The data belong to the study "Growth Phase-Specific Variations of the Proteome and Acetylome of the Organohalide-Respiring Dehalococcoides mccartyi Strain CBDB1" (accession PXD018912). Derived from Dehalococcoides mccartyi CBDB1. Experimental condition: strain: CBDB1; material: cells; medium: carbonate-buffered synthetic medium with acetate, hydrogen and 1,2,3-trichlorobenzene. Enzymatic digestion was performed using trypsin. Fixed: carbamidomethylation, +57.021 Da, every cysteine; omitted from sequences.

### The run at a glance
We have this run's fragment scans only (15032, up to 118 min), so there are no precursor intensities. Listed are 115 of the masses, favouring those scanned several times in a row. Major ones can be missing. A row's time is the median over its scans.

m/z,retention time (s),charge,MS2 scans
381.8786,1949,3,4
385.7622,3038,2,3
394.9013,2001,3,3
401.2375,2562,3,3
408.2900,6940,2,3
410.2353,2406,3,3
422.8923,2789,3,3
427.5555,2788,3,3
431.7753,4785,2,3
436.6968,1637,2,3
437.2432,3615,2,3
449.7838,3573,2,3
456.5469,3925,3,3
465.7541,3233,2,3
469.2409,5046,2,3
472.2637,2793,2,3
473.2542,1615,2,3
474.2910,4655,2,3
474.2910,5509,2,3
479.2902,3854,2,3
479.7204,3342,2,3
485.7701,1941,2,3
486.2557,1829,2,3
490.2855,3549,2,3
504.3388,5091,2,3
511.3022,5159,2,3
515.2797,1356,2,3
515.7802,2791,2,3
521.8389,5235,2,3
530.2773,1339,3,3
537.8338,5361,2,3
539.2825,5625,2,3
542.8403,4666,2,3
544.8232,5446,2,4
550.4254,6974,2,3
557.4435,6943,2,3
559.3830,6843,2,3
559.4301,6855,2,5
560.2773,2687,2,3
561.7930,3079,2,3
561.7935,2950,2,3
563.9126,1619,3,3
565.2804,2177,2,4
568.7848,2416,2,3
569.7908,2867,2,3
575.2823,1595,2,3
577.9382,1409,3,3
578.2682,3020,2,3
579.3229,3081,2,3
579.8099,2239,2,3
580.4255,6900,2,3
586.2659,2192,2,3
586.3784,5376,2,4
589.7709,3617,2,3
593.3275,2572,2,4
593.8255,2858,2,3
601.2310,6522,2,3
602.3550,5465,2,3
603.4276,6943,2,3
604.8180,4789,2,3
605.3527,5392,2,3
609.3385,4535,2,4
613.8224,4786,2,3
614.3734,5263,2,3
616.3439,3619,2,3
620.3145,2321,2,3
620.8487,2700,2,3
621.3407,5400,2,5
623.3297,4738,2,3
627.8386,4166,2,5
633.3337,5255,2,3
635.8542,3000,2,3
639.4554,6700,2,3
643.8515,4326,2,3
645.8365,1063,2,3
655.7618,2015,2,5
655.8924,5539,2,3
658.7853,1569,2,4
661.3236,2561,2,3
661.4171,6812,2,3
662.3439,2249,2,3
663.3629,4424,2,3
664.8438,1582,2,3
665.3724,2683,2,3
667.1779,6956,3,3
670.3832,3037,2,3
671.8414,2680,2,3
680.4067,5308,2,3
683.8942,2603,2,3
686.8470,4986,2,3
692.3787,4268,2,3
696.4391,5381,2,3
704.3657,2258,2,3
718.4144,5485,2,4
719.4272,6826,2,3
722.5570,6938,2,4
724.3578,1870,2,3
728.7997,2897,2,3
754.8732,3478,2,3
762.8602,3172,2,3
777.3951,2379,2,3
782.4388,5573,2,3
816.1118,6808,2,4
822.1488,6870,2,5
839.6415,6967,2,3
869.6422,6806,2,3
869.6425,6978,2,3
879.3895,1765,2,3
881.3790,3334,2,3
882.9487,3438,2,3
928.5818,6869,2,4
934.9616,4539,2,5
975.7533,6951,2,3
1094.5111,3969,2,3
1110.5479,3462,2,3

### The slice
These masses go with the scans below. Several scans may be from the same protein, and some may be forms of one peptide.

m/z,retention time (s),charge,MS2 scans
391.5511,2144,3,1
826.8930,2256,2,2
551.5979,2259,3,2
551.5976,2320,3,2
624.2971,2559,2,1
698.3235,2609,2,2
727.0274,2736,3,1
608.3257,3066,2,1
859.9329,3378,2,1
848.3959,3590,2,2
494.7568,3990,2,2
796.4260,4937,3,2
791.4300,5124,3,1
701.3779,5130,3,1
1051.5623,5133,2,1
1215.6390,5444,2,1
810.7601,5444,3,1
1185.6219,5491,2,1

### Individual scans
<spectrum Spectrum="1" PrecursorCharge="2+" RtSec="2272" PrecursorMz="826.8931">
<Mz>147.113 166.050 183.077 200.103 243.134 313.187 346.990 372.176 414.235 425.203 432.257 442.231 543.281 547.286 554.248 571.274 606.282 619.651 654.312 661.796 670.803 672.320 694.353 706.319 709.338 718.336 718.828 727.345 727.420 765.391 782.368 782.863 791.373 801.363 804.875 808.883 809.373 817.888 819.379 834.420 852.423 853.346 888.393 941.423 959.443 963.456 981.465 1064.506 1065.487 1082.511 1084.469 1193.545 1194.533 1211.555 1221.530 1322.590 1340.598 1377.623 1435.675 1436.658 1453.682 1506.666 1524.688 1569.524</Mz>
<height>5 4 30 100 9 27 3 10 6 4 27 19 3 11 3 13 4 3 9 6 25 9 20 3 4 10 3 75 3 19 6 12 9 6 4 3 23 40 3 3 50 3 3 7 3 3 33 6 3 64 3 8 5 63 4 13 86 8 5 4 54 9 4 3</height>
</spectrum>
Leading candidate: AQIEETESAFDREK - near certain
Identified fragments:
- 147.113: y(1)
- 183.077: b(2)-NH3
- 200.103: b(2)
- 243.134: int(IE)
- 313.187: b(3)
- 372.176: int(IEE)
- 414.235: a(4)
- 425.203: b(4)-NH3
- 432.257: y(3)
- 442.231: b(4)
- 543.281: a(5)
- 547.286: y(4)
- 554.248: b(5)-NH3
- 571.274: b(5)
- 606.282: y(10)²⁺
- 654.312: b(6)-H2O
- 661.796: y(11)-H2O²⁺
- 670.803: y(11)²⁺
- 672.320: b(6)
- 694.353: y(5)
- 718.336: y(12)-H2O²⁺
- 718.828: y(12)-NH3²⁺
- 727.345: y(12)²⁺
- 765.391: y(6)
- 782.368: y(13)-H2O²⁺
- 782.863: y(13)-NH3²⁺
- 791.373: y(13)²⁺
- 801.363: b(7)
- 817.888: precursor-H2O²⁺
- 852.423: y(7)
- 888.393: b(8)
- 941.423: b(9)-H2O
- 963.456: y(8)-H2O
- 981.465: y(8)
- 1064.506: y(9)-H2O
- 1065.487: y(9)-NH3
- 1082.511: y(9)
- 1193.545: y(10)-H2O
- 1194.533: y(10)-NH3
- 1211.555: y(10)
- 1221.530: b(11)
- 1322.590: y(11)-H2O
- 1340.598: y(11)
- 1377.623: b(12)
- 1435.675: y(12)-H2O
- 1436.658: y(12)-NH3
- 1453.682: y(12)
- 1506.666: b(13)

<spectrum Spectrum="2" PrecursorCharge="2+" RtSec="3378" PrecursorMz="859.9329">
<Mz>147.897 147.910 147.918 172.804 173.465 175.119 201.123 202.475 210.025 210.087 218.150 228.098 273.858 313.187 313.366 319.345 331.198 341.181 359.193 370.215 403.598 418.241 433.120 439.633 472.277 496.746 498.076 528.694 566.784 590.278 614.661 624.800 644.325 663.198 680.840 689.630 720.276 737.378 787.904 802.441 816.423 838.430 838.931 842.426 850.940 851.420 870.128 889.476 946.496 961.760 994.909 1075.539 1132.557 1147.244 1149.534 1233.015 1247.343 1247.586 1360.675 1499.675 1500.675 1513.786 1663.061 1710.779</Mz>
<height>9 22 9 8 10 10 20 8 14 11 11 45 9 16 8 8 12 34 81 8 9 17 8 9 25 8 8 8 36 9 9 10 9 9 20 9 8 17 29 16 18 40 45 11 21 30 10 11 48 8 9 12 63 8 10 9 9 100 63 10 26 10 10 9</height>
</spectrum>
Leading candidate: [Carbamyl]-TTIIDGEGSAEAIKDR - very likely
Identified fragments:
- 175.119: y(1)
- 228.098: b(2)-H2O
- 331.198: a(3)
- 341.181: b(3)-H2O
- 359.193: b(3)
- 418.241: y(3)
- 472.277: b(4)
- 566.784: y(11)²⁺
- 644.325: b(6)
- 680.840: y(13)²⁺
- 737.378: y(14)²⁺
- 787.904: y(15)²⁺
- 802.441: y(7)
- 851.420: precursor-NH3²⁺
- 889.476: y(8)
- 946.496: y(9)
- 1075.539: y(10)
- 1132.557: y(11)
- 1247.586: y(12)
- 1360.675: y(13)

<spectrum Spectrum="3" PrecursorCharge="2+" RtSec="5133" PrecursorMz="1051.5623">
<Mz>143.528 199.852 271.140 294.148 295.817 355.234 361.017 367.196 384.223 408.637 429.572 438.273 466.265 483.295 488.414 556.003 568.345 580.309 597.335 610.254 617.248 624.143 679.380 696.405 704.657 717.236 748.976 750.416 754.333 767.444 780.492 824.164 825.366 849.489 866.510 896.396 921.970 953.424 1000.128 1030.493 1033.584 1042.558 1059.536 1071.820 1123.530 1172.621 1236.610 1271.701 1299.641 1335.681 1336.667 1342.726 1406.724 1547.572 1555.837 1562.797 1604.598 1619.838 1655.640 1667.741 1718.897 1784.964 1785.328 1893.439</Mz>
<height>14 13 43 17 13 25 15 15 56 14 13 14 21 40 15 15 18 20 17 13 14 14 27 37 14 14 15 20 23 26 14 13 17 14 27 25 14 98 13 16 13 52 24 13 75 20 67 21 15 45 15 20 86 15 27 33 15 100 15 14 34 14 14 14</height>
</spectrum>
Leading candidate: QAALVGGVAVIAVGAATETEM[Oxidation]K - near certain
Identified fragments:
- 271.140: b(3)
- 294.148: y(2)
- 355.234: int(AALV)
- 367.196: b(4)-NH3
- 384.223: b(4)
- 466.265: b(5)-NH3
- 483.295: b(5)
- 580.309: b(7)-NH3
- 597.335: b(7)
- 679.380: b(8)-NH3
- 696.405: b(8)
- 750.416: b(9)-NH3
- 754.333: y(6)
- 767.444: b(9)
- 825.366: y(7)
- 849.489: b(10)-NH3
- 866.510: b(10)
- 896.396: y(8)
- 953.424: y(9)
- 1042.558: precursor-H2O²⁺
- 1059.536: y(11)-CH4SO
- 1123.530: y(11)
- 1172.621: y(12)-CH4SO
- 1236.610: y(12)
- 1335.681: y(13)
- 1342.726: y(14)-CH4SO
- 1406.724: y(14)
- 1555.837: y(17)-CH4SO
- 1562.797: y(16)
- 1619.838: y(17)
- 1718.897: y(18)

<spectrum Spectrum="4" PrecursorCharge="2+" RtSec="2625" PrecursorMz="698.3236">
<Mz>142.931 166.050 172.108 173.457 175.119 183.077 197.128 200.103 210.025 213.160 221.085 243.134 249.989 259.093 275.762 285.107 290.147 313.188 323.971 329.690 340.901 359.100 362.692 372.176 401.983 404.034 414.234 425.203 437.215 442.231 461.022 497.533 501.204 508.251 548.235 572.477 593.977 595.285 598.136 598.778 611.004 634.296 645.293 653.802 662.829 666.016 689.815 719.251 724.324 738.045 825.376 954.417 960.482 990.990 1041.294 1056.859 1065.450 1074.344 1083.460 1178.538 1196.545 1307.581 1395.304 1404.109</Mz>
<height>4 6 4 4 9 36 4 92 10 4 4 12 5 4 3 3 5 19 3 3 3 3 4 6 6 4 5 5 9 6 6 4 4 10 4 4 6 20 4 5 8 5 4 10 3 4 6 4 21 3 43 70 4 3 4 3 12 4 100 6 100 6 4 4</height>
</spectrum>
Relative to scan 1, this peptide measures about 257.14 Da lighter. Recurring here: that scan's b(2), b(3) and b(4). Shifted by that mass: scan 1's y(3) to 175.119 (y(1) here), y(4) to 290.147 (y(2) here), y(5) to 437.215 (y(3) here), y(6) to 508.251 (y(4) here), y(7) to 595.285 (y(5) here).
Leading candidate: AQIEETESAFDR - near certain
Identified fragments:
- 172.108: a(2)
- 175.119: y(1)
- 183.077: b(2)-NH3
- 200.103: b(2)
- 243.134: int(IE)
- 259.093: int(EE)
- 290.147: y(2)
- 313.188: b(3)
- 372.176: int(IEE)
- 414.234: a(4)
- 425.203: b(4)-NH3
- 437.215: y(3)
- 442.231: b(4)
- 508.251: y(4)
- 595.285: y(5)
- 598.778: y(10)²⁺
- 653.802: y(11)-H2O²⁺
- 689.815: precursor-NH3²⁺
- 724.324: y(6)
- 825.376: y(7)
- 954.417: y(8)
- 1065.450: y(9)-H2O
- 1083.460: y(9)
- 1178.538: y(10)-H2O
- 1196.545: y(10)
- 1307.581: y(11)-NH3

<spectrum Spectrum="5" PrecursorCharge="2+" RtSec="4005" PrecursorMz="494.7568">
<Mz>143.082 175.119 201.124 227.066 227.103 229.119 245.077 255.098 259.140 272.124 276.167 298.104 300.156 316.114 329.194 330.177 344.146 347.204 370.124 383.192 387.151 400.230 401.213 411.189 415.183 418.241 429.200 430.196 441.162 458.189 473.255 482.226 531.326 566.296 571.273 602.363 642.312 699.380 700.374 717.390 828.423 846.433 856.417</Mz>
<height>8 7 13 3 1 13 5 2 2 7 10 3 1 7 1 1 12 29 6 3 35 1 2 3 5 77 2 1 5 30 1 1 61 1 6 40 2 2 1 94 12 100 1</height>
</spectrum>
Leading candidate: [Carbamyl]-VEDALAATR - very likely
Identified fragments:
- 143.082: b(1)
- 175.119: y(1)
- 227.066: int(ED-H2O)
- 245.077: int(ED)
- 259.140: y(2)-NH3
- 272.124: b(2)
- 276.167: y(2)
- 298.104: int(EDA-H2O)
- 300.156: int(DAL)
- 316.114: int(EDA)
- 329.194: y(3)-H2O
- 330.177: y(3)-NH3
- 347.204: y(3)
- 387.151: b(3)
- 400.230: y(4)-H2O
- 401.213: y(4)-NH3
- 418.241: y(4)
- 429.200: int(EDAL)
- 430.196: a(4)
- 458.189: b(4)
- 531.326: y(5)
- 571.273: b(5)
- 602.363: y(6)
- 642.312: b(6)
- 699.380: y(7)-H2O
- 717.390: y(7)
- 828.423: y(8)-H2O
- 846.433: y(8)

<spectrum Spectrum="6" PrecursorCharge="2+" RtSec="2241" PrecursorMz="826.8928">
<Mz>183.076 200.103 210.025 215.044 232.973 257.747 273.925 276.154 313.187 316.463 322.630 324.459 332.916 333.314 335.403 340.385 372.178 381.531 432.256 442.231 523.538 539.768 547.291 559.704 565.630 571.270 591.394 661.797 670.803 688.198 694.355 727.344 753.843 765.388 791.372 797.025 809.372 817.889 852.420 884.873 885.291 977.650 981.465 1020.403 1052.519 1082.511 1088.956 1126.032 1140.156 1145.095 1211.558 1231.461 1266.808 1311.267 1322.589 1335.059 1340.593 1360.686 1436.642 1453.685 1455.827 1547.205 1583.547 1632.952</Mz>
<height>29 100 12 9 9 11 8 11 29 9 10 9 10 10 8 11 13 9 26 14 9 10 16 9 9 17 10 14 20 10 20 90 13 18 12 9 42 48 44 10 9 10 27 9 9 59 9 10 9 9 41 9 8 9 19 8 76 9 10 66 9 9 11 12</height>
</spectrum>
Same precursor as scan 1. Shared peaks include scan 1's y(8), y(9), y(10), y(11), y(11)²⁺, y(12), y(12)²⁺ and y(13)²⁺.
Leading candidate: AQIEETESAFDREK - near certain
Identified fragments:
- 183.076: b(2)-NH3
- 200.103: b(2)
- 276.154: y(2)
- 313.187: b(3)
- 372.178: int(IEE)
- 432.256: y(3)
- 442.231: b(4)
- 571.270: b(5)
- 661.797: y(11)-H2O²⁺
- 670.803: y(11)²⁺
- 694.355: y(5)
- 727.344: y(12)²⁺
- 753.843: b(13)²⁺
- 765.388: y(6)
- 791.372: y(13)²⁺
- 817.889: precursor-H2O²⁺
- 852.420: y(7)
- 981.465: y(8)
- 1082.511: y(9)
- 1211.558: y(10)
- 1322.589: y(11)-H2O
- 1340.593: y(11)
- 1436.642: y(12)-NH3
- 1453.685: y(12)

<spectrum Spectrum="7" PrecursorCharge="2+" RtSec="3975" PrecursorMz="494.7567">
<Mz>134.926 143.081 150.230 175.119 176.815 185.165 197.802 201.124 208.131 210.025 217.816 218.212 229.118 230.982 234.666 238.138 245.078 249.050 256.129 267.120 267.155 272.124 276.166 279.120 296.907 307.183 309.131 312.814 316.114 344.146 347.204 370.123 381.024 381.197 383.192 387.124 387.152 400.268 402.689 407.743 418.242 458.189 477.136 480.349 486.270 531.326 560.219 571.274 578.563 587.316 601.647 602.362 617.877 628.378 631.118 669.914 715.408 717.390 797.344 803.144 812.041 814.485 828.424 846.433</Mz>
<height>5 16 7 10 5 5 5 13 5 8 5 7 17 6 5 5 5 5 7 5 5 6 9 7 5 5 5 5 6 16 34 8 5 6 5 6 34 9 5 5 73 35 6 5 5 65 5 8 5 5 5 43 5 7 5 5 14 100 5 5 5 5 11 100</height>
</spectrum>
The same precursor as scan 5. Shared peaks include that scan's y(1), y(2), y(3), y(4), y(5), y(6), y(7) and y(8).
Leading candidate: [Carbamyl]-VEDALAATR - very likely
Identified fragments:
- 143.081: b(1)
- 175.119: y(1)
- 245.078: int(ED)
- 272.124: b(2)
- 276.166: y(2)
- 316.114: int(EDA)
- 347.204: y(3)
- 387.152: b(3)
- 418.242: y(4)
- 458.189: b(4)
- 531.326: y(5)
- 571.274: b(5)
- 602.362: y(6)
- 717.390: y(7)
- 828.424: y(8)-H2O
- 846.433: y(8)

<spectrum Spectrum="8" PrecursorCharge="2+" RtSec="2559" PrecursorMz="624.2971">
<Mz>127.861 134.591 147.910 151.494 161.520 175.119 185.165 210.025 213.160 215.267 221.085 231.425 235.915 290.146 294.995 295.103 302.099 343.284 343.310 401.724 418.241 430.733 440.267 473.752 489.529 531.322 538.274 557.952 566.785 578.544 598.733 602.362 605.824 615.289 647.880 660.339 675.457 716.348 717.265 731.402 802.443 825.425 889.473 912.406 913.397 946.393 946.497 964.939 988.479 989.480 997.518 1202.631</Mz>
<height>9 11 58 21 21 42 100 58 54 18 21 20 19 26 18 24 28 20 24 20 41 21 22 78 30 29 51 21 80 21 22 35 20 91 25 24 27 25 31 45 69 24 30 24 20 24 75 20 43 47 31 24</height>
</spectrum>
Relative to scan 2, the neutral mass is about 471.27 Da lighter. Recurring here: scan 2's y(1), y(3), y(7), y(8), y(9) and y(11)²⁺.
Leading candidate: DGEGSAEAIKDR - near certain
Identified fragments:
- 175.119: y(1)
- 290.146: y(2)
- 302.099: b(3)
- 401.724: y(7)²⁺
- 418.241: y(3)
- 473.752: y(9)²⁺
- 531.322: y(4)
- 538.274: y(10)²⁺
- 566.785: y(11)²⁺
- 602.362: y(5)
- 615.289: precursor-H2O²⁺
- 717.265: b(8)
- 731.402: y(6)
- 802.443: y(7)
- 889.473: y(8)
- 946.497: y(9)

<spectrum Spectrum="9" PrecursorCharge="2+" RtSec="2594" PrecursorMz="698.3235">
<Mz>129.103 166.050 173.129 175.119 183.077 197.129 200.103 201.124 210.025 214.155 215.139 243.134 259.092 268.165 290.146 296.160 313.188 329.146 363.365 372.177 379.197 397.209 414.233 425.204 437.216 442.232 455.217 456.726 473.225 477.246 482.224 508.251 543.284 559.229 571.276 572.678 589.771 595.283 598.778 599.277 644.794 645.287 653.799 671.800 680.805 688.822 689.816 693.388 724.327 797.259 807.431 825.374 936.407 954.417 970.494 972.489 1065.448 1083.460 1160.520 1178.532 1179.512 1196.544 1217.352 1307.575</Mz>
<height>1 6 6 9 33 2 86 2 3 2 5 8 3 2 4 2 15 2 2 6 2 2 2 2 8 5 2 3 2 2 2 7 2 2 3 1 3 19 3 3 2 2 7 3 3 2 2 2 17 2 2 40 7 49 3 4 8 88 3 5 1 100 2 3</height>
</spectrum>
Same precursor as scan 4. Shared peaks include scan 4's y(4), y(5), y(6), y(7), y(8), y(9), y(10) and y(10)²⁺.
Leading candidate: AQIEETESAFDR - near certain
Identified fragments:
- 175.119: y(1)
- 183.077: b(2)-NH3
- 200.103: b(2)
- 215.139: int(IE-CO)
- 243.134: int(IE)
- 259.092: int(EE)
- 290.146: y(2)
- 296.160: b(3)-NH3
- 313.188: b(3)
- 372.177: int(IEE)
- 414.233: a(4)
- 425.204: b(4)-NH3
- 437.216: y(3)
- 442.232: b(4)
- 473.225: int(IEET)
- 508.251: y(4)
- 571.276: b(5)
- 589.771: y(10)-H2O²⁺
- 595.283: y(5)
- 598.778: y(10)²⁺
- 599.277: y(10)²⁺+i
- 653.799: y(11)-H2O²⁺
- 689.816: precursor-NH3²⁺
- 724.327: y(6)
- 825.374: y(7)
- 936.407: y(8)-H2O
- 954.417: y(8)
- 1065.448: y(9)-H2O
- 1083.460: y(9)
- 1178.532: y(10)-H2O
- 1179.512: y(10)-NH3
- 1196.544: y(10)
- 1307.575: y(11)-NH3

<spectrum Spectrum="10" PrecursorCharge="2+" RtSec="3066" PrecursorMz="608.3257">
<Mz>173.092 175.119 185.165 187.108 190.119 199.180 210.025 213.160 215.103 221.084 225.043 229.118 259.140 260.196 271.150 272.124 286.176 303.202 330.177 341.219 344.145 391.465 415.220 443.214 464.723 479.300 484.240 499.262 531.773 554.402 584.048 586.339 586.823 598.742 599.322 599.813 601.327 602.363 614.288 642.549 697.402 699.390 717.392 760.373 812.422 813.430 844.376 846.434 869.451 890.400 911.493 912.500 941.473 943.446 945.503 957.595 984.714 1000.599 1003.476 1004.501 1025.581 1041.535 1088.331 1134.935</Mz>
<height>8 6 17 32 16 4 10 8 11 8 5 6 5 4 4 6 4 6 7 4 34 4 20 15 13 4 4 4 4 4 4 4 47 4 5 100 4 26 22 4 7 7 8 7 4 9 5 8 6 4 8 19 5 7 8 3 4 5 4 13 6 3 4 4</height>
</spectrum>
Against scan 5, this peptide measures about 227.14 Da heavier. Shared peaks include scan 5's y(1), y(6), y(7) and y(8). Moved by the same mass: that scan's b(2) to 499.262 (b(4) here), b(3) to 614.288 (b(5) here), b(6) to 869.451 (b(8) here).
Leading candidate: [Carbamyl]-ARVEDALAATR - likely
Identified fragments:
- 175.119: y(1)
- 259.140: y(2)-NH3
- 271.150: b(2)
- 330.177: y(3)-NH3
- 344.145: int(VED)
- 499.262: b(4)
- 599.322: precursor-H2O²⁺
- 599.813: precursor-NH3²⁺
- 602.363: y(6)
- 614.288: b(5)
- 717.392: y(7)
- 846.434: y(8)
- 869.451: b(8)
- 945.503: y(9)
- 1041.535: b(10)

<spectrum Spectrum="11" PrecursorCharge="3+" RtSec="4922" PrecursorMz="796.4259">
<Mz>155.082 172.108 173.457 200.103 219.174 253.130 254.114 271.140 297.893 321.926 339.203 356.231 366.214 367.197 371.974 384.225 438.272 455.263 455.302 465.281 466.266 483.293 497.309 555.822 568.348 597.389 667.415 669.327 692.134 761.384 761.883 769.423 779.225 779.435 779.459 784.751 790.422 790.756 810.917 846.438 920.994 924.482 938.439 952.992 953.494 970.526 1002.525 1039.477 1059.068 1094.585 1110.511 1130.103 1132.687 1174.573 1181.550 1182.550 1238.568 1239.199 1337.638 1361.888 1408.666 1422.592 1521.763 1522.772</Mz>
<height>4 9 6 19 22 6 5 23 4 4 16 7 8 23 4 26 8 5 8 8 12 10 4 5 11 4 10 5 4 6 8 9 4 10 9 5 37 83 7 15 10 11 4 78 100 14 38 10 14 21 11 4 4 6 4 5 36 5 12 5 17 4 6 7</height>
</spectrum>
Compared with scan 3, the neutral mass is about 285.15 Da heavier. The peaks in common include that scan's b(3), b(4) and b(5). Moved by the same mass: scan 3's y(6) to 1039.477 (y(8) here), y(7) to 1110.511 (y(9) here), y(8) to 1181.550 (y(10) here), y(9) to 1238.568 (y(11) here), y(11) to 1408.666 (y(13) here).
Leading candidate: QAALVGGVAVIAVGAATETEM[Oxidation]KER - near certain
Identified fragments:
- 172.108: a(2)
- 200.103: b(2)
- 253.130: b(3)-H2O
- 254.114: b(3)-NH3
- 271.140: b(3)
- 356.231: a(4)
- 366.214: b(4)-H2O
- 367.197: b(4)-NH3
- 384.225: b(4)
- 455.302: a(5)
- 465.281: b(5)-H2O
- 466.266: b(5)-NH3
- 483.293: b(5)
- 669.327: y(12)²⁺
- 761.384: y(14)²⁺
- 761.883: y(14)²⁺+i
- 790.422: precursor-H2O³⁺
- 790.756: precursor-NH3³⁺
- 810.917: y(15)²⁺
- 846.438: y(16)²⁺
- 920.994: y(19)-CH4SO²⁺
- 924.482: y(18)²⁺
- 952.992: y(19)²⁺
- 953.494: y(19)²⁺+i
- 970.526: y(20)-CH4SO²⁺
- 1002.525: y(20)²⁺
- 1039.477: y(8)
- 1059.068: y(21)²⁺
- 1094.585: y(22)²⁺
- 1110.511: y(9)
- 1130.103: y(23)²⁺
- 1174.573: y(11)-CH4SO
- 1181.550: y(10)
- 1182.550: y(10)+i
- 1238.568: y(11)
- 1337.638: y(12)
- 1408.666: y(13)
- 1521.763: y(14)
- 1522.772: y(14)+i

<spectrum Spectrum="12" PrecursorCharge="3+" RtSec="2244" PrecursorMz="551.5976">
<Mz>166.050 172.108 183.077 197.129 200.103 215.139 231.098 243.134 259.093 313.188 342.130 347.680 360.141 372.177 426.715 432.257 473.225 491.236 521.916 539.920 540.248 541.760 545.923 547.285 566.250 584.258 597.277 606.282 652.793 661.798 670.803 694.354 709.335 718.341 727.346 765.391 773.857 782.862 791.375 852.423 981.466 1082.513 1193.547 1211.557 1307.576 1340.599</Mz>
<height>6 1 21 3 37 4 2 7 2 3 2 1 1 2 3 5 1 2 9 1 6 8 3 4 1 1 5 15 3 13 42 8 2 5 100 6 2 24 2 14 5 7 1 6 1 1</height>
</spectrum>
Same neutral mass as scan 6, in a different charge state and at about the same time. Shared peaks include scan 6's y(7), y(8), y(9), y(10), y(11), y(11)²⁺, y(12)²⁺ and y(13)²⁺.
Leading candidate: AQIEETESAFDREK - near certain
Identified fragments:
- 172.108: a(2)
- 183.077: b(2)-NH3
- 200.103: b(2)
- 215.139: int(IE-CO)
- 231.098: int(ET)
- 243.134: int(IE)
- 259.093: int(EE)
- 313.188: b(3)
- 342.130: int(EET-H2O)
- 347.680: y(5)²⁺
- 360.141: int(EET)
- 372.177: int(IEE)
- 426.715: y(7)²⁺
- 432.257: y(3)
- 473.225: int(IEET)
- 491.236: y(8)²⁺
- 541.760: y(9)²⁺
- 545.923: precursor-NH3³⁺
- 547.285: y(4)
- 597.277: y(10)-H2O²⁺
- 606.282: y(10)²⁺
- 661.798: y(11)-H2O²⁺
- 670.803: y(11)²⁺
- 694.354: y(5)
- 718.341: y(12)-H2O²⁺
- 727.346: y(12)²⁺
- 765.391: y(6)
- 782.862: y(13)-NH3²⁺
- 791.375: y(13)²⁺
- 852.423: y(7)
- 981.466: y(8)
- 1082.513: y(9)
- 1193.547: y(10)-H2O
- 1211.557: y(10)
- 1340.599: y(11)

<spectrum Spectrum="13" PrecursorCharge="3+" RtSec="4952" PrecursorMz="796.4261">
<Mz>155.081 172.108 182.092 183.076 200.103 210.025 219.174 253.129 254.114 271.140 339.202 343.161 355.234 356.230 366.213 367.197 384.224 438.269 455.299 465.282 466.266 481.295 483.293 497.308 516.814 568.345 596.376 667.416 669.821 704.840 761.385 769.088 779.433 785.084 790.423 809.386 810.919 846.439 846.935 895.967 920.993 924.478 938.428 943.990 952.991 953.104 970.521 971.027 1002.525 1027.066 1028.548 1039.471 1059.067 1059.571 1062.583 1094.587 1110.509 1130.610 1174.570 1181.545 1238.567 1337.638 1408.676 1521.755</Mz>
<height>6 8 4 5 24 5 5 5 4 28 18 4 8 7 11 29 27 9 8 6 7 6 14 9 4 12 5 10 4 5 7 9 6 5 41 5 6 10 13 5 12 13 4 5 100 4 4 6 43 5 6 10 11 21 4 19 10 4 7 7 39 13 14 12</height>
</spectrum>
Same precursor as scan 11. Shared peaks include that scan's y(14)²⁺, y(15)²⁺, y(16)²⁺, y(18)²⁺, y(19)²⁺, y(20)²⁺, y(21)²⁺ and y(22)²⁺.
Leading candidate: QAALVGGVAVIAVGAATETEM[Oxidation]KER - near certain
Identified fragments:
- 172.108: a(2)
- 182.092: b(2)-H2O
- 183.076: b(2)-NH3
- 200.103: b(2)
- 253.129: b(3)-H2O
- 254.114: b(3)-NH3
- 271.140: b(3)
- 355.234: int(AALV)
- 356.230: a(4)
- 366.213: b(4)-H2O
- 367.197: b(4)-NH3
- 384.224: b(4)
- 455.299: a(5)
- 465.282: b(5)-H2O
- 466.266: b(5)-NH3
- 483.293: b(5)
- 704.840: y(13)²⁺
- 761.385: y(14)²⁺
- 790.423: precursor-H2O³⁺
- 809.386: y(6)
- 810.919: y(15)²⁺
- 846.439: y(16)²⁺
- 846.935: y(16)²⁺+i
- 895.967: y(17)²⁺
- 920.993: y(19)-CH4SO²⁺
- 924.478: y(18)²⁺
- 938.428: y(7)
- 943.990: y(19)-H2O²⁺
- 952.991: y(19)²⁺
- 970.521: y(20)-CH4SO²⁺
- 971.027: y(20)-CH4SO²⁺+i
- 1002.525: y(20)²⁺
- 1027.066: y(21)-CH4SO²⁺
- 1039.471: y(8)
- 1059.067: y(21)²⁺
- 1059.571: y(21)²⁺+i
- 1062.583: y(22)-CH4SO²⁺
- 1094.587: y(22)²⁺
- 1110.509: y(9)
- 1174.570: y(11)-CH4SO
- 1181.545: y(10)
- 1238.567: y(11)
- 1337.638: y(12)
- 1408.676: y(13)
- 1521.755: y(14)

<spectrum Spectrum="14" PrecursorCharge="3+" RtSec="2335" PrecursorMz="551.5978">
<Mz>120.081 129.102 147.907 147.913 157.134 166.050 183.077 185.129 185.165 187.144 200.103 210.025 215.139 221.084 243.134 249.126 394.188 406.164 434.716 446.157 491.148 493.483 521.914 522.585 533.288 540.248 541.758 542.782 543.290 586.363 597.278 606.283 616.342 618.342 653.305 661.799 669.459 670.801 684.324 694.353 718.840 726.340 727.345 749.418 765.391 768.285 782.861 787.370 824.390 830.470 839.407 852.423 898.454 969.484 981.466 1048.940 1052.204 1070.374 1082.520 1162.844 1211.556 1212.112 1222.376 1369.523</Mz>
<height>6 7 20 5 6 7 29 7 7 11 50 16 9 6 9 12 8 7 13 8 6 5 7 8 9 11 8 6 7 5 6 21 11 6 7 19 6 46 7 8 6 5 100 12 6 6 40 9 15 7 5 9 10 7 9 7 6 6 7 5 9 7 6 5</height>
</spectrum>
Same neutral mass as scan 1, in a different charge state. Recurring here: scan 1's y(6), y(7), y(8), y(9), y(10), y(10)²⁺, y(11)²⁺ and y(12)²⁺.
Leading candidate: AQIEETESAFDREK - near certain
Identified fragments:
- 120.081: Imm-F
- 129.102: y(1)-H2O
- 183.077: b(2)-NH3
- 200.103: b(2)
- 215.139: int(IE-CO)
- 243.134: int(IE)
- 541.758: y(9)²⁺
- 597.278: y(10)-H2O²⁺
- 606.283: y(10)²⁺
- 661.799: y(11)-H2O²⁺
- 670.801: y(11)²⁺
- 694.353: y(5)
- 727.345: y(12)²⁺
- 765.391: y(6)
- 782.861: y(13)-NH3²⁺
- 852.423: y(7)
- 981.466: y(8)
- 1082.520: y(9)
- 1211.556: y(10)

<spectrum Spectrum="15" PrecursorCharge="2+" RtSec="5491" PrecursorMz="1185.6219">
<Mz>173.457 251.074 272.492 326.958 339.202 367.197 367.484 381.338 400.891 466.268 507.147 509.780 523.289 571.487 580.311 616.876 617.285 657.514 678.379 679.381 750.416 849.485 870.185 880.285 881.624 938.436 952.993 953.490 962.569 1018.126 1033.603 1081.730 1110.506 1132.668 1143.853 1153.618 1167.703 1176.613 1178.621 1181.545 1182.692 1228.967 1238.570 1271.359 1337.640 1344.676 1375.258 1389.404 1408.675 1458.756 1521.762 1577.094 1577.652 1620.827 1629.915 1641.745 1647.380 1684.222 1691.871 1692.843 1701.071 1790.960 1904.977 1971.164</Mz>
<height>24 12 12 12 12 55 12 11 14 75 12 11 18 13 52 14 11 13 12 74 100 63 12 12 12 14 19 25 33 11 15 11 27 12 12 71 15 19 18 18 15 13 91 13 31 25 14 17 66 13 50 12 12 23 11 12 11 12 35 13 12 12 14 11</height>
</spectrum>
Against scan 11, the neutral mass is about 17.03 Da lighter. The peaks in common include that scan's y(9), y(10), y(11), y(12), y(13), y(14) and y(19)²⁺. Moved by the same mass: that scan's b(4) to 367.197, b(5) to 466.268.
Leading candidate: [Gln->pyro-Glu]-QAALVGGVAVIAVGAATETEM[Oxidation]KER - near certain
Identified fragments:
- 339.202: a(4)
- 367.197: b(4)
- 466.268: b(5)
- 523.289: b(6)
- 580.311: b(7)
- 679.381: b(8)
- 750.416: b(9)
- 849.485: b(10)
- 938.436: y(7)
- 952.993: y(19)²⁺
- 953.490: y(19)²⁺+i
- 962.569: b(11)
- 1033.603: b(12)
- 1110.506: y(9)
- 1132.668: b(13)
- 1153.618: precursor-CH4SO²⁺
- 1176.613: precursor-H2O²⁺
- 1181.545: y(10)
- 1238.570: y(11)
- 1337.640: y(12)
- 1344.676: y(13)-CH4SO
- 1408.675: y(13)
- 1521.762: y(14)
- 1620.827: y(15)
- 1691.871: y(16)
- 1904.977: y(19)

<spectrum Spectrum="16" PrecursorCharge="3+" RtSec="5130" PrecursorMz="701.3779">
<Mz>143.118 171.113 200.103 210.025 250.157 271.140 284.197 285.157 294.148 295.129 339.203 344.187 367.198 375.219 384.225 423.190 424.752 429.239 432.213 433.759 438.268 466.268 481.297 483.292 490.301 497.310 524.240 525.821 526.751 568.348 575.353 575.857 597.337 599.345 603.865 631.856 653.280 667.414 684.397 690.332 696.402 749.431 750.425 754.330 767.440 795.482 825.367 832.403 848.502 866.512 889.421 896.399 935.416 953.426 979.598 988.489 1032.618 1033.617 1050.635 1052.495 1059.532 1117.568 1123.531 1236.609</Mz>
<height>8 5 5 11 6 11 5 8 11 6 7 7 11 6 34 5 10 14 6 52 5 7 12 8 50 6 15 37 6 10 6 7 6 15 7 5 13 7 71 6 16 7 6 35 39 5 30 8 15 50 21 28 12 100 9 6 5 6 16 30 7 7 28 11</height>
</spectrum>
The same neutral mass as scan 3, in a different charge state and at about the same time. The peaks in common include that scan's b(10), y(2), y(6), y(7), y(8), y(9), y(11) and y(12).
Leading candidate: QAALVGGVAVIAVGAATETEM[Oxidation]K - near certain
Identified fragments:
- 143.118: int(VA-CO)
- 171.113: int(VA)
- 200.103: b(2)
- 271.140: b(3)
- 284.197: int(ALV)
- 285.157: int(GGVA)
- 294.148: y(2)
- 367.198: b(4)-NH3
- 384.225: b(4)
- 423.190: y(3)
- 466.268: b(5)-NH3
- 483.292: b(5)
- 524.240: y(4)
- 526.751: y(10)²⁺
- 597.337: b(7)
- 653.280: y(5)
- 690.332: y(6)-CH4SO
- 696.402: b(8)
- 749.431: b(9)-H2O
- 754.330: y(6)
- 767.440: b(9)
- 825.367: y(7)
- 832.403: y(8)-CH4SO
- 848.502: b(10)-H2O
- 866.512: b(10)
- 889.421: y(9)-CH4SO
- 896.399: y(8)
- 935.416: y(9)-H2O
- 953.426: y(9)
- 979.598: b(11)
- 1032.618: b(12)-H2O
- 1033.617: b(12)-H2O+i
- 1050.635: b(12)
- 1052.495: y(10)
- 1059.532: y(11)-CH4SO
- 1123.531: y(11)
- 1236.609: y(12)

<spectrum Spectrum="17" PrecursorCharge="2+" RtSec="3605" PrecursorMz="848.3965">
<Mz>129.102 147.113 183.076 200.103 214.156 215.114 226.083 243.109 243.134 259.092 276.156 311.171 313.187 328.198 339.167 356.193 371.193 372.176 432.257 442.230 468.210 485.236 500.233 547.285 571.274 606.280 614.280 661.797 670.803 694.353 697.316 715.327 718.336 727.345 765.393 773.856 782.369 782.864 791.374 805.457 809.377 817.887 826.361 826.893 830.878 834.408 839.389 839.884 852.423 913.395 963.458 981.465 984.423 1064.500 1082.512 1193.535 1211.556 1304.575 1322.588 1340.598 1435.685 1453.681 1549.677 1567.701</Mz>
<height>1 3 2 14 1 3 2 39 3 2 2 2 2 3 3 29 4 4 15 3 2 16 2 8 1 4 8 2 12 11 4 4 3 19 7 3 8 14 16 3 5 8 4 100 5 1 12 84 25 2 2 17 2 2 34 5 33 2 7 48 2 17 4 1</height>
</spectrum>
Against scan 1, this peptide measures about 43.01 Da heavier. Shared peaks include that scan's y(9), y(10), y(10)²⁺, y(11), y(11)²⁺, y(12), y(12)²⁺ and y(13)²⁺. Shifted by that mass: scan 1's b(2) to 243.109, b(3) to 356.193, b(4) to 485.236, b(5) to 614.280, b(6) to 715.327.
Leading candidate: [Carbamyl]-AQIEETESAFDREK - very likely
Identified fragments:
- 129.102: y(1)-H2O
- 147.113: y(1)
- 215.114: a(2)
- 226.083: b(2)-NH3
- 243.109: b(2)
- 243.134: int(IE)
- 259.092: int(EE)
- 276.156: y(2)
- 328.198: a(3)
- 339.167: b(3)-NH3
- 356.193: b(3)
- 371.193: int(QIE)
- 372.176: int(IEE)
- 432.257: y(3)
- 468.210: b(4)-NH3
- 485.236: b(4)
- 500.233: int(QIEE)
- 547.285: y(4)
- 606.280: y(10)²⁺
- 614.280: b(5)
- 661.797: y(11)-H2O²⁺
- 670.803: y(11)²⁺
- 694.353: y(5)
- 697.316: b(6)-H2O
- 715.327: b(6)
- 718.336: y(12)-H2O²⁺
- 727.345: y(12)²⁺
- 765.393: y(6)
- 782.369: y(13)-H2O²⁺
- 782.864: y(13)-NH3²⁺
- 791.374: y(13)²⁺
- 826.361: b(7)-H2O
- 834.408: y(7)-H2O
- 839.389: precursor-H2O²⁺
- 839.884: precursor-NH3²⁺
- 852.423: y(7)
- 913.395: b(8)-H2O
- 963.458: y(8)-H2O
- 981.465: y(8)
- 984.423: b(9)-H2O
- 1064.500: y(9)-H2O
- 1082.512: y(9)
- 1193.535: y(10)-H2O
- 1211.556: y(10)
- 1322.588: y(11)-H2O
- 1340.598: y(11)
- 1435.685: y(12)-H2O
- 1453.681: y(12)
- 1549.677: b(13)

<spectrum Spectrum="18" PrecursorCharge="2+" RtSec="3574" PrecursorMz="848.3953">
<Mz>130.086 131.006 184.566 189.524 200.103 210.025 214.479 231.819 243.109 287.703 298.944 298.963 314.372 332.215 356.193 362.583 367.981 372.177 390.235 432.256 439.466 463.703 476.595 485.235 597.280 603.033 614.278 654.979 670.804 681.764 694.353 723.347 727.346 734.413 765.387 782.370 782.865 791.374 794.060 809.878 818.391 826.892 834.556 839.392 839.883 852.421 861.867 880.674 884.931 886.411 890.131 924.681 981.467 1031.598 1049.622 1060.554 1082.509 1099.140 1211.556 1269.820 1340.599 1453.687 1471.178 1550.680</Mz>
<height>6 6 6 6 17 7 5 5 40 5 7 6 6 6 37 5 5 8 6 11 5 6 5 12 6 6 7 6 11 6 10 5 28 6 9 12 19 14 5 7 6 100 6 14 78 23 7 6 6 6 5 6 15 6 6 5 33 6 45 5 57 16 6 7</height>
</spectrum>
Same precursor as scan 17. The peaks in common include that scan's y(8), y(9), y(10), y(11), y(11)²⁺, y(12), y(12)²⁺ and y(13)²⁺.
Leading candidate: [Carbamyl]-AQIEETESAFDREK - very likely
Identified fragments:
- 130.086: y(1)-NH3
- 243.109: b(2)
- 356.193: b(3)
- 372.177: int(IEE)
- 432.256: y(3)
- 485.235: b(4)
- 597.280: y(10)-H2O²⁺
- 614.278: b(5)
- 670.804: y(11)²⁺
- 694.353: y(5)
- 727.346: y(12)²⁺
- 765.387: y(6)
- 782.370: y(13)-H2O²⁺
- 782.865: y(13)-NH3²⁺
- 791.374: y(13)²⁺
- 839.392: precursor-H2O²⁺
- 839.883: precursor-NH3²⁺
- 852.421: y(7)
- 981.467: y(8)
- 1082.509: y(9)
- 1211.556: y(10)
- 1340.599: y(11)
- 1453.687: y(12)

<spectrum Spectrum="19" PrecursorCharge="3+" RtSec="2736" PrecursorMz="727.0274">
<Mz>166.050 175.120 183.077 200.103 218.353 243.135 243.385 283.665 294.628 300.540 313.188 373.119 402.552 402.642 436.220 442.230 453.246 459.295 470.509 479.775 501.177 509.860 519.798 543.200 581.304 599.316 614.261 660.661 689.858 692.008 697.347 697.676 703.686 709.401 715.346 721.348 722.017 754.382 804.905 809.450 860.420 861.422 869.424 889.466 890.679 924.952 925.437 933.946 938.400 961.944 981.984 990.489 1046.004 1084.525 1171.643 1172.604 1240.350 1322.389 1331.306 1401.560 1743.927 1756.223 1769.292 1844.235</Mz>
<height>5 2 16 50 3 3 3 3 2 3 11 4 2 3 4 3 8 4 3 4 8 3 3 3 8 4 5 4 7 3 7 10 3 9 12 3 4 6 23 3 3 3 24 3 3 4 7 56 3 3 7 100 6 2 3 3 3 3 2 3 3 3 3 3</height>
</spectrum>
Compared with scan 1, this peptide measures about 526.29 Da heavier. The peaks in common include that scan's b(2), b(3) and b(4). Shifted by that mass, divided by the ion's charge: that scan's y(10)²⁺ to 869.424 (y(14)²⁺ here), y(11)²⁺ to 933.946 (y(15)²⁺ here), y(12)²⁺ to 990.489 (y(16)²⁺ here).
Leading candidate: AQIEETESAFDREKLQER - very likely
Identified fragments:
- 175.120: y(1)
- 183.077: b(2)-NH3
- 200.103: b(2)
- 243.135: int(IE)
- 313.188: b(3)
- 442.230: b(4)
- 479.775: y(7)²⁺
- 660.661: y(16)³⁺
- 689.858: y(11)²⁺
- 721.348: precursor-NH3³⁺
- 754.382: y(12)²⁺
- 804.905: y(13)²⁺
- 860.420: y(14)-H2O²⁺
- 869.424: y(14)²⁺
- 925.437: y(15)-NH3²⁺
- 933.946: y(15)²⁺
- 981.984: y(16)-NH3²⁺
- 990.489: y(16)²⁺
- 1046.004: y(17)-NH3²⁺

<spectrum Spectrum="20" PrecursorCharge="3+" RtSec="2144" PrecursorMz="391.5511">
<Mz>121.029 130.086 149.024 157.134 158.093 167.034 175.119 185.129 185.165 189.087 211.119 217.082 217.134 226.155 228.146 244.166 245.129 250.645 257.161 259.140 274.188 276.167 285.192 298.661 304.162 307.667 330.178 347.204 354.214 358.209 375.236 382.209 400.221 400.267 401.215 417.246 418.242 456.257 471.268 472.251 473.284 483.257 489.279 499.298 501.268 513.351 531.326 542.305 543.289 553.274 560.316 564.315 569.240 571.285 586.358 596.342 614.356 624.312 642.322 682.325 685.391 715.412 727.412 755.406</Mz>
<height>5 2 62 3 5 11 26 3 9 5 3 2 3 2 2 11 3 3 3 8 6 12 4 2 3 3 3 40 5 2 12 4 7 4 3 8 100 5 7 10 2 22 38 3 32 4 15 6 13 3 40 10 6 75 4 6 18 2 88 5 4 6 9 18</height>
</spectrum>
Relative to scan 5, this peptide measures about 184.13 Da heavier. The peaks in common include that scan's y(1), y(2), y(3), y(4) and y(5). Moved by the same mass: scan 5's b(2) to 456.257 (b(4) here), b(3) to 571.285 (b(5) here), b(4) to 642.322 (b(6) here), b(5) to 755.406 (b(7) here).
Leading candidate: ARVEDALAATR - near certain
Identified fragments:
- 157.134: int(AL-CO)
- 158.093: y(1)-NH3
- 175.119: y(1)
- 185.129: int(AL)
- 211.119: b(2)-NH3
- 228.146: b(2)
- 257.161: y(5)-H2O²⁺
- 259.140: y(2)-NH3
- 276.167: y(2)
- 330.178: y(3)-NH3
- 347.204: y(3)
- 401.215: y(4)-NH3
- 418.242: y(4)
- 456.257: b(4)
- 531.326: y(5)
- 542.305: y(10)-H2O²⁺
- 543.289: a(5)
- 553.274: b(5)-H2O
- 571.285: b(5)
- 624.312: b(6)-H2O
- 642.322: b(6)
- 727.412: a(7)
- 755.406: b(7)

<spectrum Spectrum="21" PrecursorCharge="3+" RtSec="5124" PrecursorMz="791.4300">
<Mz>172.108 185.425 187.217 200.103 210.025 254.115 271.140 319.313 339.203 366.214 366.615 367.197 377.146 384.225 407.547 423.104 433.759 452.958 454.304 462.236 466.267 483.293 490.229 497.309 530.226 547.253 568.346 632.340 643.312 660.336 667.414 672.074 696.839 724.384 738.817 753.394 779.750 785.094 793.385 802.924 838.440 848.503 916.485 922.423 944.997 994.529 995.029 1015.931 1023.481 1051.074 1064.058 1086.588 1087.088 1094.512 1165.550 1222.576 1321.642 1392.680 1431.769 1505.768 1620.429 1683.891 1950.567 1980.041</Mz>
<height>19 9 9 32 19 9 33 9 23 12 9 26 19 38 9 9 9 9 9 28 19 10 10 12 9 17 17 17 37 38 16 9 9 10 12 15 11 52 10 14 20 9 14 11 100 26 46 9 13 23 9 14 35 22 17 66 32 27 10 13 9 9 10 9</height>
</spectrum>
Leading candidate: QAALVGGVAVIAVGAATETEMKER picked at isotope +1 - near certain
Identified fragments:
- 172.108: a(2)
- 200.103: b(2)
- 254.115: b(3)-NH3
- 271.140: b(3)
- 366.214: b(4)-H2O
- 367.197: b(4)-NH3
- 384.225: b(4)
- 466.267: b(5)-NH3
- 483.293: b(5)
- 696.839: y(13)²⁺
- 753.394: y(14)²⁺
- 785.094: precursor-H2O³⁺
- 793.385: y(6)
- 802.924: y(15)²⁺
- 838.440: y(16)²⁺
- 848.503: b(10)-H2O
- 916.485: y(18)²⁺
- 922.423: y(7)
- 944.997: y(19)²⁺
- 994.529: y(20)²⁺
- 995.029: y(20)²⁺+i
- 1023.481: y(8)
- 1051.074: y(21)²⁺
- 1086.588: y(22)²⁺
- 1087.088: y(22)²⁺+i
- 1094.512: y(9)
- 1165.550: y(10)
- 1222.576: y(11)
- 1321.642: y(12)
- 1392.680: y(13)
- 1505.768: y(14)

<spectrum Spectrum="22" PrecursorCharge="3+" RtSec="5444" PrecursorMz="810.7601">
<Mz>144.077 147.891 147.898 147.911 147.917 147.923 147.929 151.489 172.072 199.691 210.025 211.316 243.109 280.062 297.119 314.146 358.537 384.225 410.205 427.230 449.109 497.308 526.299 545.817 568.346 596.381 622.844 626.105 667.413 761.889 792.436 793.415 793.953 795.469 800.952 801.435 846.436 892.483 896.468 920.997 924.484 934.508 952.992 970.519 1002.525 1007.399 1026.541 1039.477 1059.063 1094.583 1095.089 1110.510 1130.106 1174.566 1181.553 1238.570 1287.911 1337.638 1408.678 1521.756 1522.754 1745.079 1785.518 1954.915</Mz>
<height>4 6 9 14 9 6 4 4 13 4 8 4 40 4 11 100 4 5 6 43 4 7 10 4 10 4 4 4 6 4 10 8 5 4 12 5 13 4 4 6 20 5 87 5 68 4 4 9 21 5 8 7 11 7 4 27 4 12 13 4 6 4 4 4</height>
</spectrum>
Relative to scan 13, the neutral mass is about 43.00 Da heavier. Shared peaks include scan 13's y(13), y(14), y(16)²⁺, y(18)²⁺, y(19)²⁺, y(20)²⁺, y(21)²⁺ and y(22)²⁺. Moved by the same mass: that scan's b(2) to 243.109, b(3) to 314.146, b(4) to 427.230, b(5) to 526.299.
Leading candidate: [Carbamyl]-QAALVGGVAVIAVGAATETEM[Oxidation]KER - very likely
Identified fragments:
- 144.077: a(1)
- 172.072: b(1)
- 243.109: b(2)
- 297.119: b(3)-NH3
- 314.146: b(3)
- 410.205: b(4)-NH3
- 427.230: b(4)
- 526.299: b(5)
- 792.436: b(9)-H2O
- 793.415: b(9)-NH3
- 846.436: y(16)²⁺
- 892.483: b(10)-NH3
- 920.997: y(19)-CH4SO²⁺
- 924.484: y(18)²⁺
- 952.992: y(19)²⁺
- 1002.525: y(20)²⁺
- 1039.477: y(8)
- 1059.063: y(21)²⁺
- 1094.583: y(22)²⁺
- 1095.089: y(22)²⁺+i
- 1110.510: y(9)
- 1130.106: y(23)²⁺
- 1174.566: y(11)-CH4SO
- 1181.553: y(10)
- 1238.570: y(11)
- 1337.638: y(12)
- 1408.678: y(13)
- 1521.756: y(14)
- 1522.754: y(14)+i

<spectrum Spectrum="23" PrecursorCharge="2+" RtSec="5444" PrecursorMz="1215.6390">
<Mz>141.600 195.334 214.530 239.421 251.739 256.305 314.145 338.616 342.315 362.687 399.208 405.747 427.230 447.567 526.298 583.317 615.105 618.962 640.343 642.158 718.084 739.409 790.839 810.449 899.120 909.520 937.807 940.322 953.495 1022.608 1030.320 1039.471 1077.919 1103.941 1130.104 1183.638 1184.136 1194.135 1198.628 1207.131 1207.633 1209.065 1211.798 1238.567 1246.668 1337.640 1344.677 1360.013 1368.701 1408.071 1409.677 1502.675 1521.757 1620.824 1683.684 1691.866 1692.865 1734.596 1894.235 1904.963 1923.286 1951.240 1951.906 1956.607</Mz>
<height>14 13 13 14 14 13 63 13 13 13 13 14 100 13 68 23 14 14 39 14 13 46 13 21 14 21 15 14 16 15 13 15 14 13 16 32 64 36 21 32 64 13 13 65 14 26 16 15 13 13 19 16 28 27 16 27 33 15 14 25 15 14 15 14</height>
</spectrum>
Same neutral mass as scan 22, in a different charge state and at about the same time. The peaks in common include scan 22's b(3), b(4), b(5), y(8), y(11), y(12), y(14) and y(23)²⁺.
Leading candidate: [Carbamyl]-QAALVGGVAVIAVGAATETEM[Oxidation]KER - very likely
Identified fragments:
- 314.145: b(3)
- 427.230: b(4)
- 526.298: b(5)
- 583.317: b(6)
- 640.343: b(7)
- 739.409: b(8)
- 810.449: b(9)
- 909.520: b(10)
- 1022.608: b(11)
- 1039.471: y(8)
- 1130.104: y(23)²⁺
- 1183.638: precursor-CH4SO²⁺
- 1184.136: precursor-CH4SO²⁺+i
- 1207.131: precursor-NH3²⁺
- 1207.633: precursor-NH3²⁺+i
- 1238.567: y(11)
- 1337.640: y(12)
- 1344.677: y(13)-CH4SO
- 1521.757: y(14)
- 1620.824: y(15)
- 1691.866: y(16)
- 1692.865: y(16)+i
- 1904.963: y(19)

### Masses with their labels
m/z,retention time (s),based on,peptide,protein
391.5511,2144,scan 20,ARVEDALAATR,groEL
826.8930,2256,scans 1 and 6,AQIEETESAFDREK,groEL
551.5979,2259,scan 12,AQIEETESAFDREK,groEL
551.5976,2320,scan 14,AQIEETESAFDREK,groEL
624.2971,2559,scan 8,DGEGSAEAIKDR,groEL
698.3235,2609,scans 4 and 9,AQIEETESAFDR,groEL
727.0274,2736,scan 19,AQIEETESAFDREKLQER,groEL
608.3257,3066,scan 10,[Carbamyl]-ARVEDALAATR (uncertain),"groEL, if the peptide is right"
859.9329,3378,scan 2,[Carbamyl]-TTIIDGEGSAEAIKDR,groEL
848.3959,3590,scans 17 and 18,[Carbamyl]-AQIEETESAFDREK,groEL
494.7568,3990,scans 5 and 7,[Carbamyl]-VEDALAATR,groEL
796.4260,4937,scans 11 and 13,QAALVGGVAVIAVGAATETEM[Oxidation]KER,groEL
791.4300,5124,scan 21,QAALVGGVAVIAVGAATETEMKER picked at isotope +1,groEL
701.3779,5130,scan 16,QAALVGGVAVIAVGAATETEM[Oxidation]K,groEL
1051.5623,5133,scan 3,QAALVGGVAVIAVGAATETEM[Oxidation]K,groEL
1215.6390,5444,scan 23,[Carbamyl]-QAALVGGVAVIAVGAATETEM[Oxidation]KER,groEL
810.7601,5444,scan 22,[Carbamyl]-QAALVGGVAVIAVGAATETEM[Oxidation]KER,groEL
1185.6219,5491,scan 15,[Gln->pyro-Glu]-QAALVGGVAVIAVGAATETEM[Oxidation]KER,groEL

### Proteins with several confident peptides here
- Scans 1, 2, 3, 4, 5, 6, 7, 8, 9, 11, 12, 13, 14, 15, 16, 17, 18, 19, 20, 21, 22 and 23: 9 peptides of Chaperonin GroEL (groEL, Q3ZYW8). These scans cover residues 328-343, 349-390 and 392-402 of its 537 residues. Scan 10 may belong here too.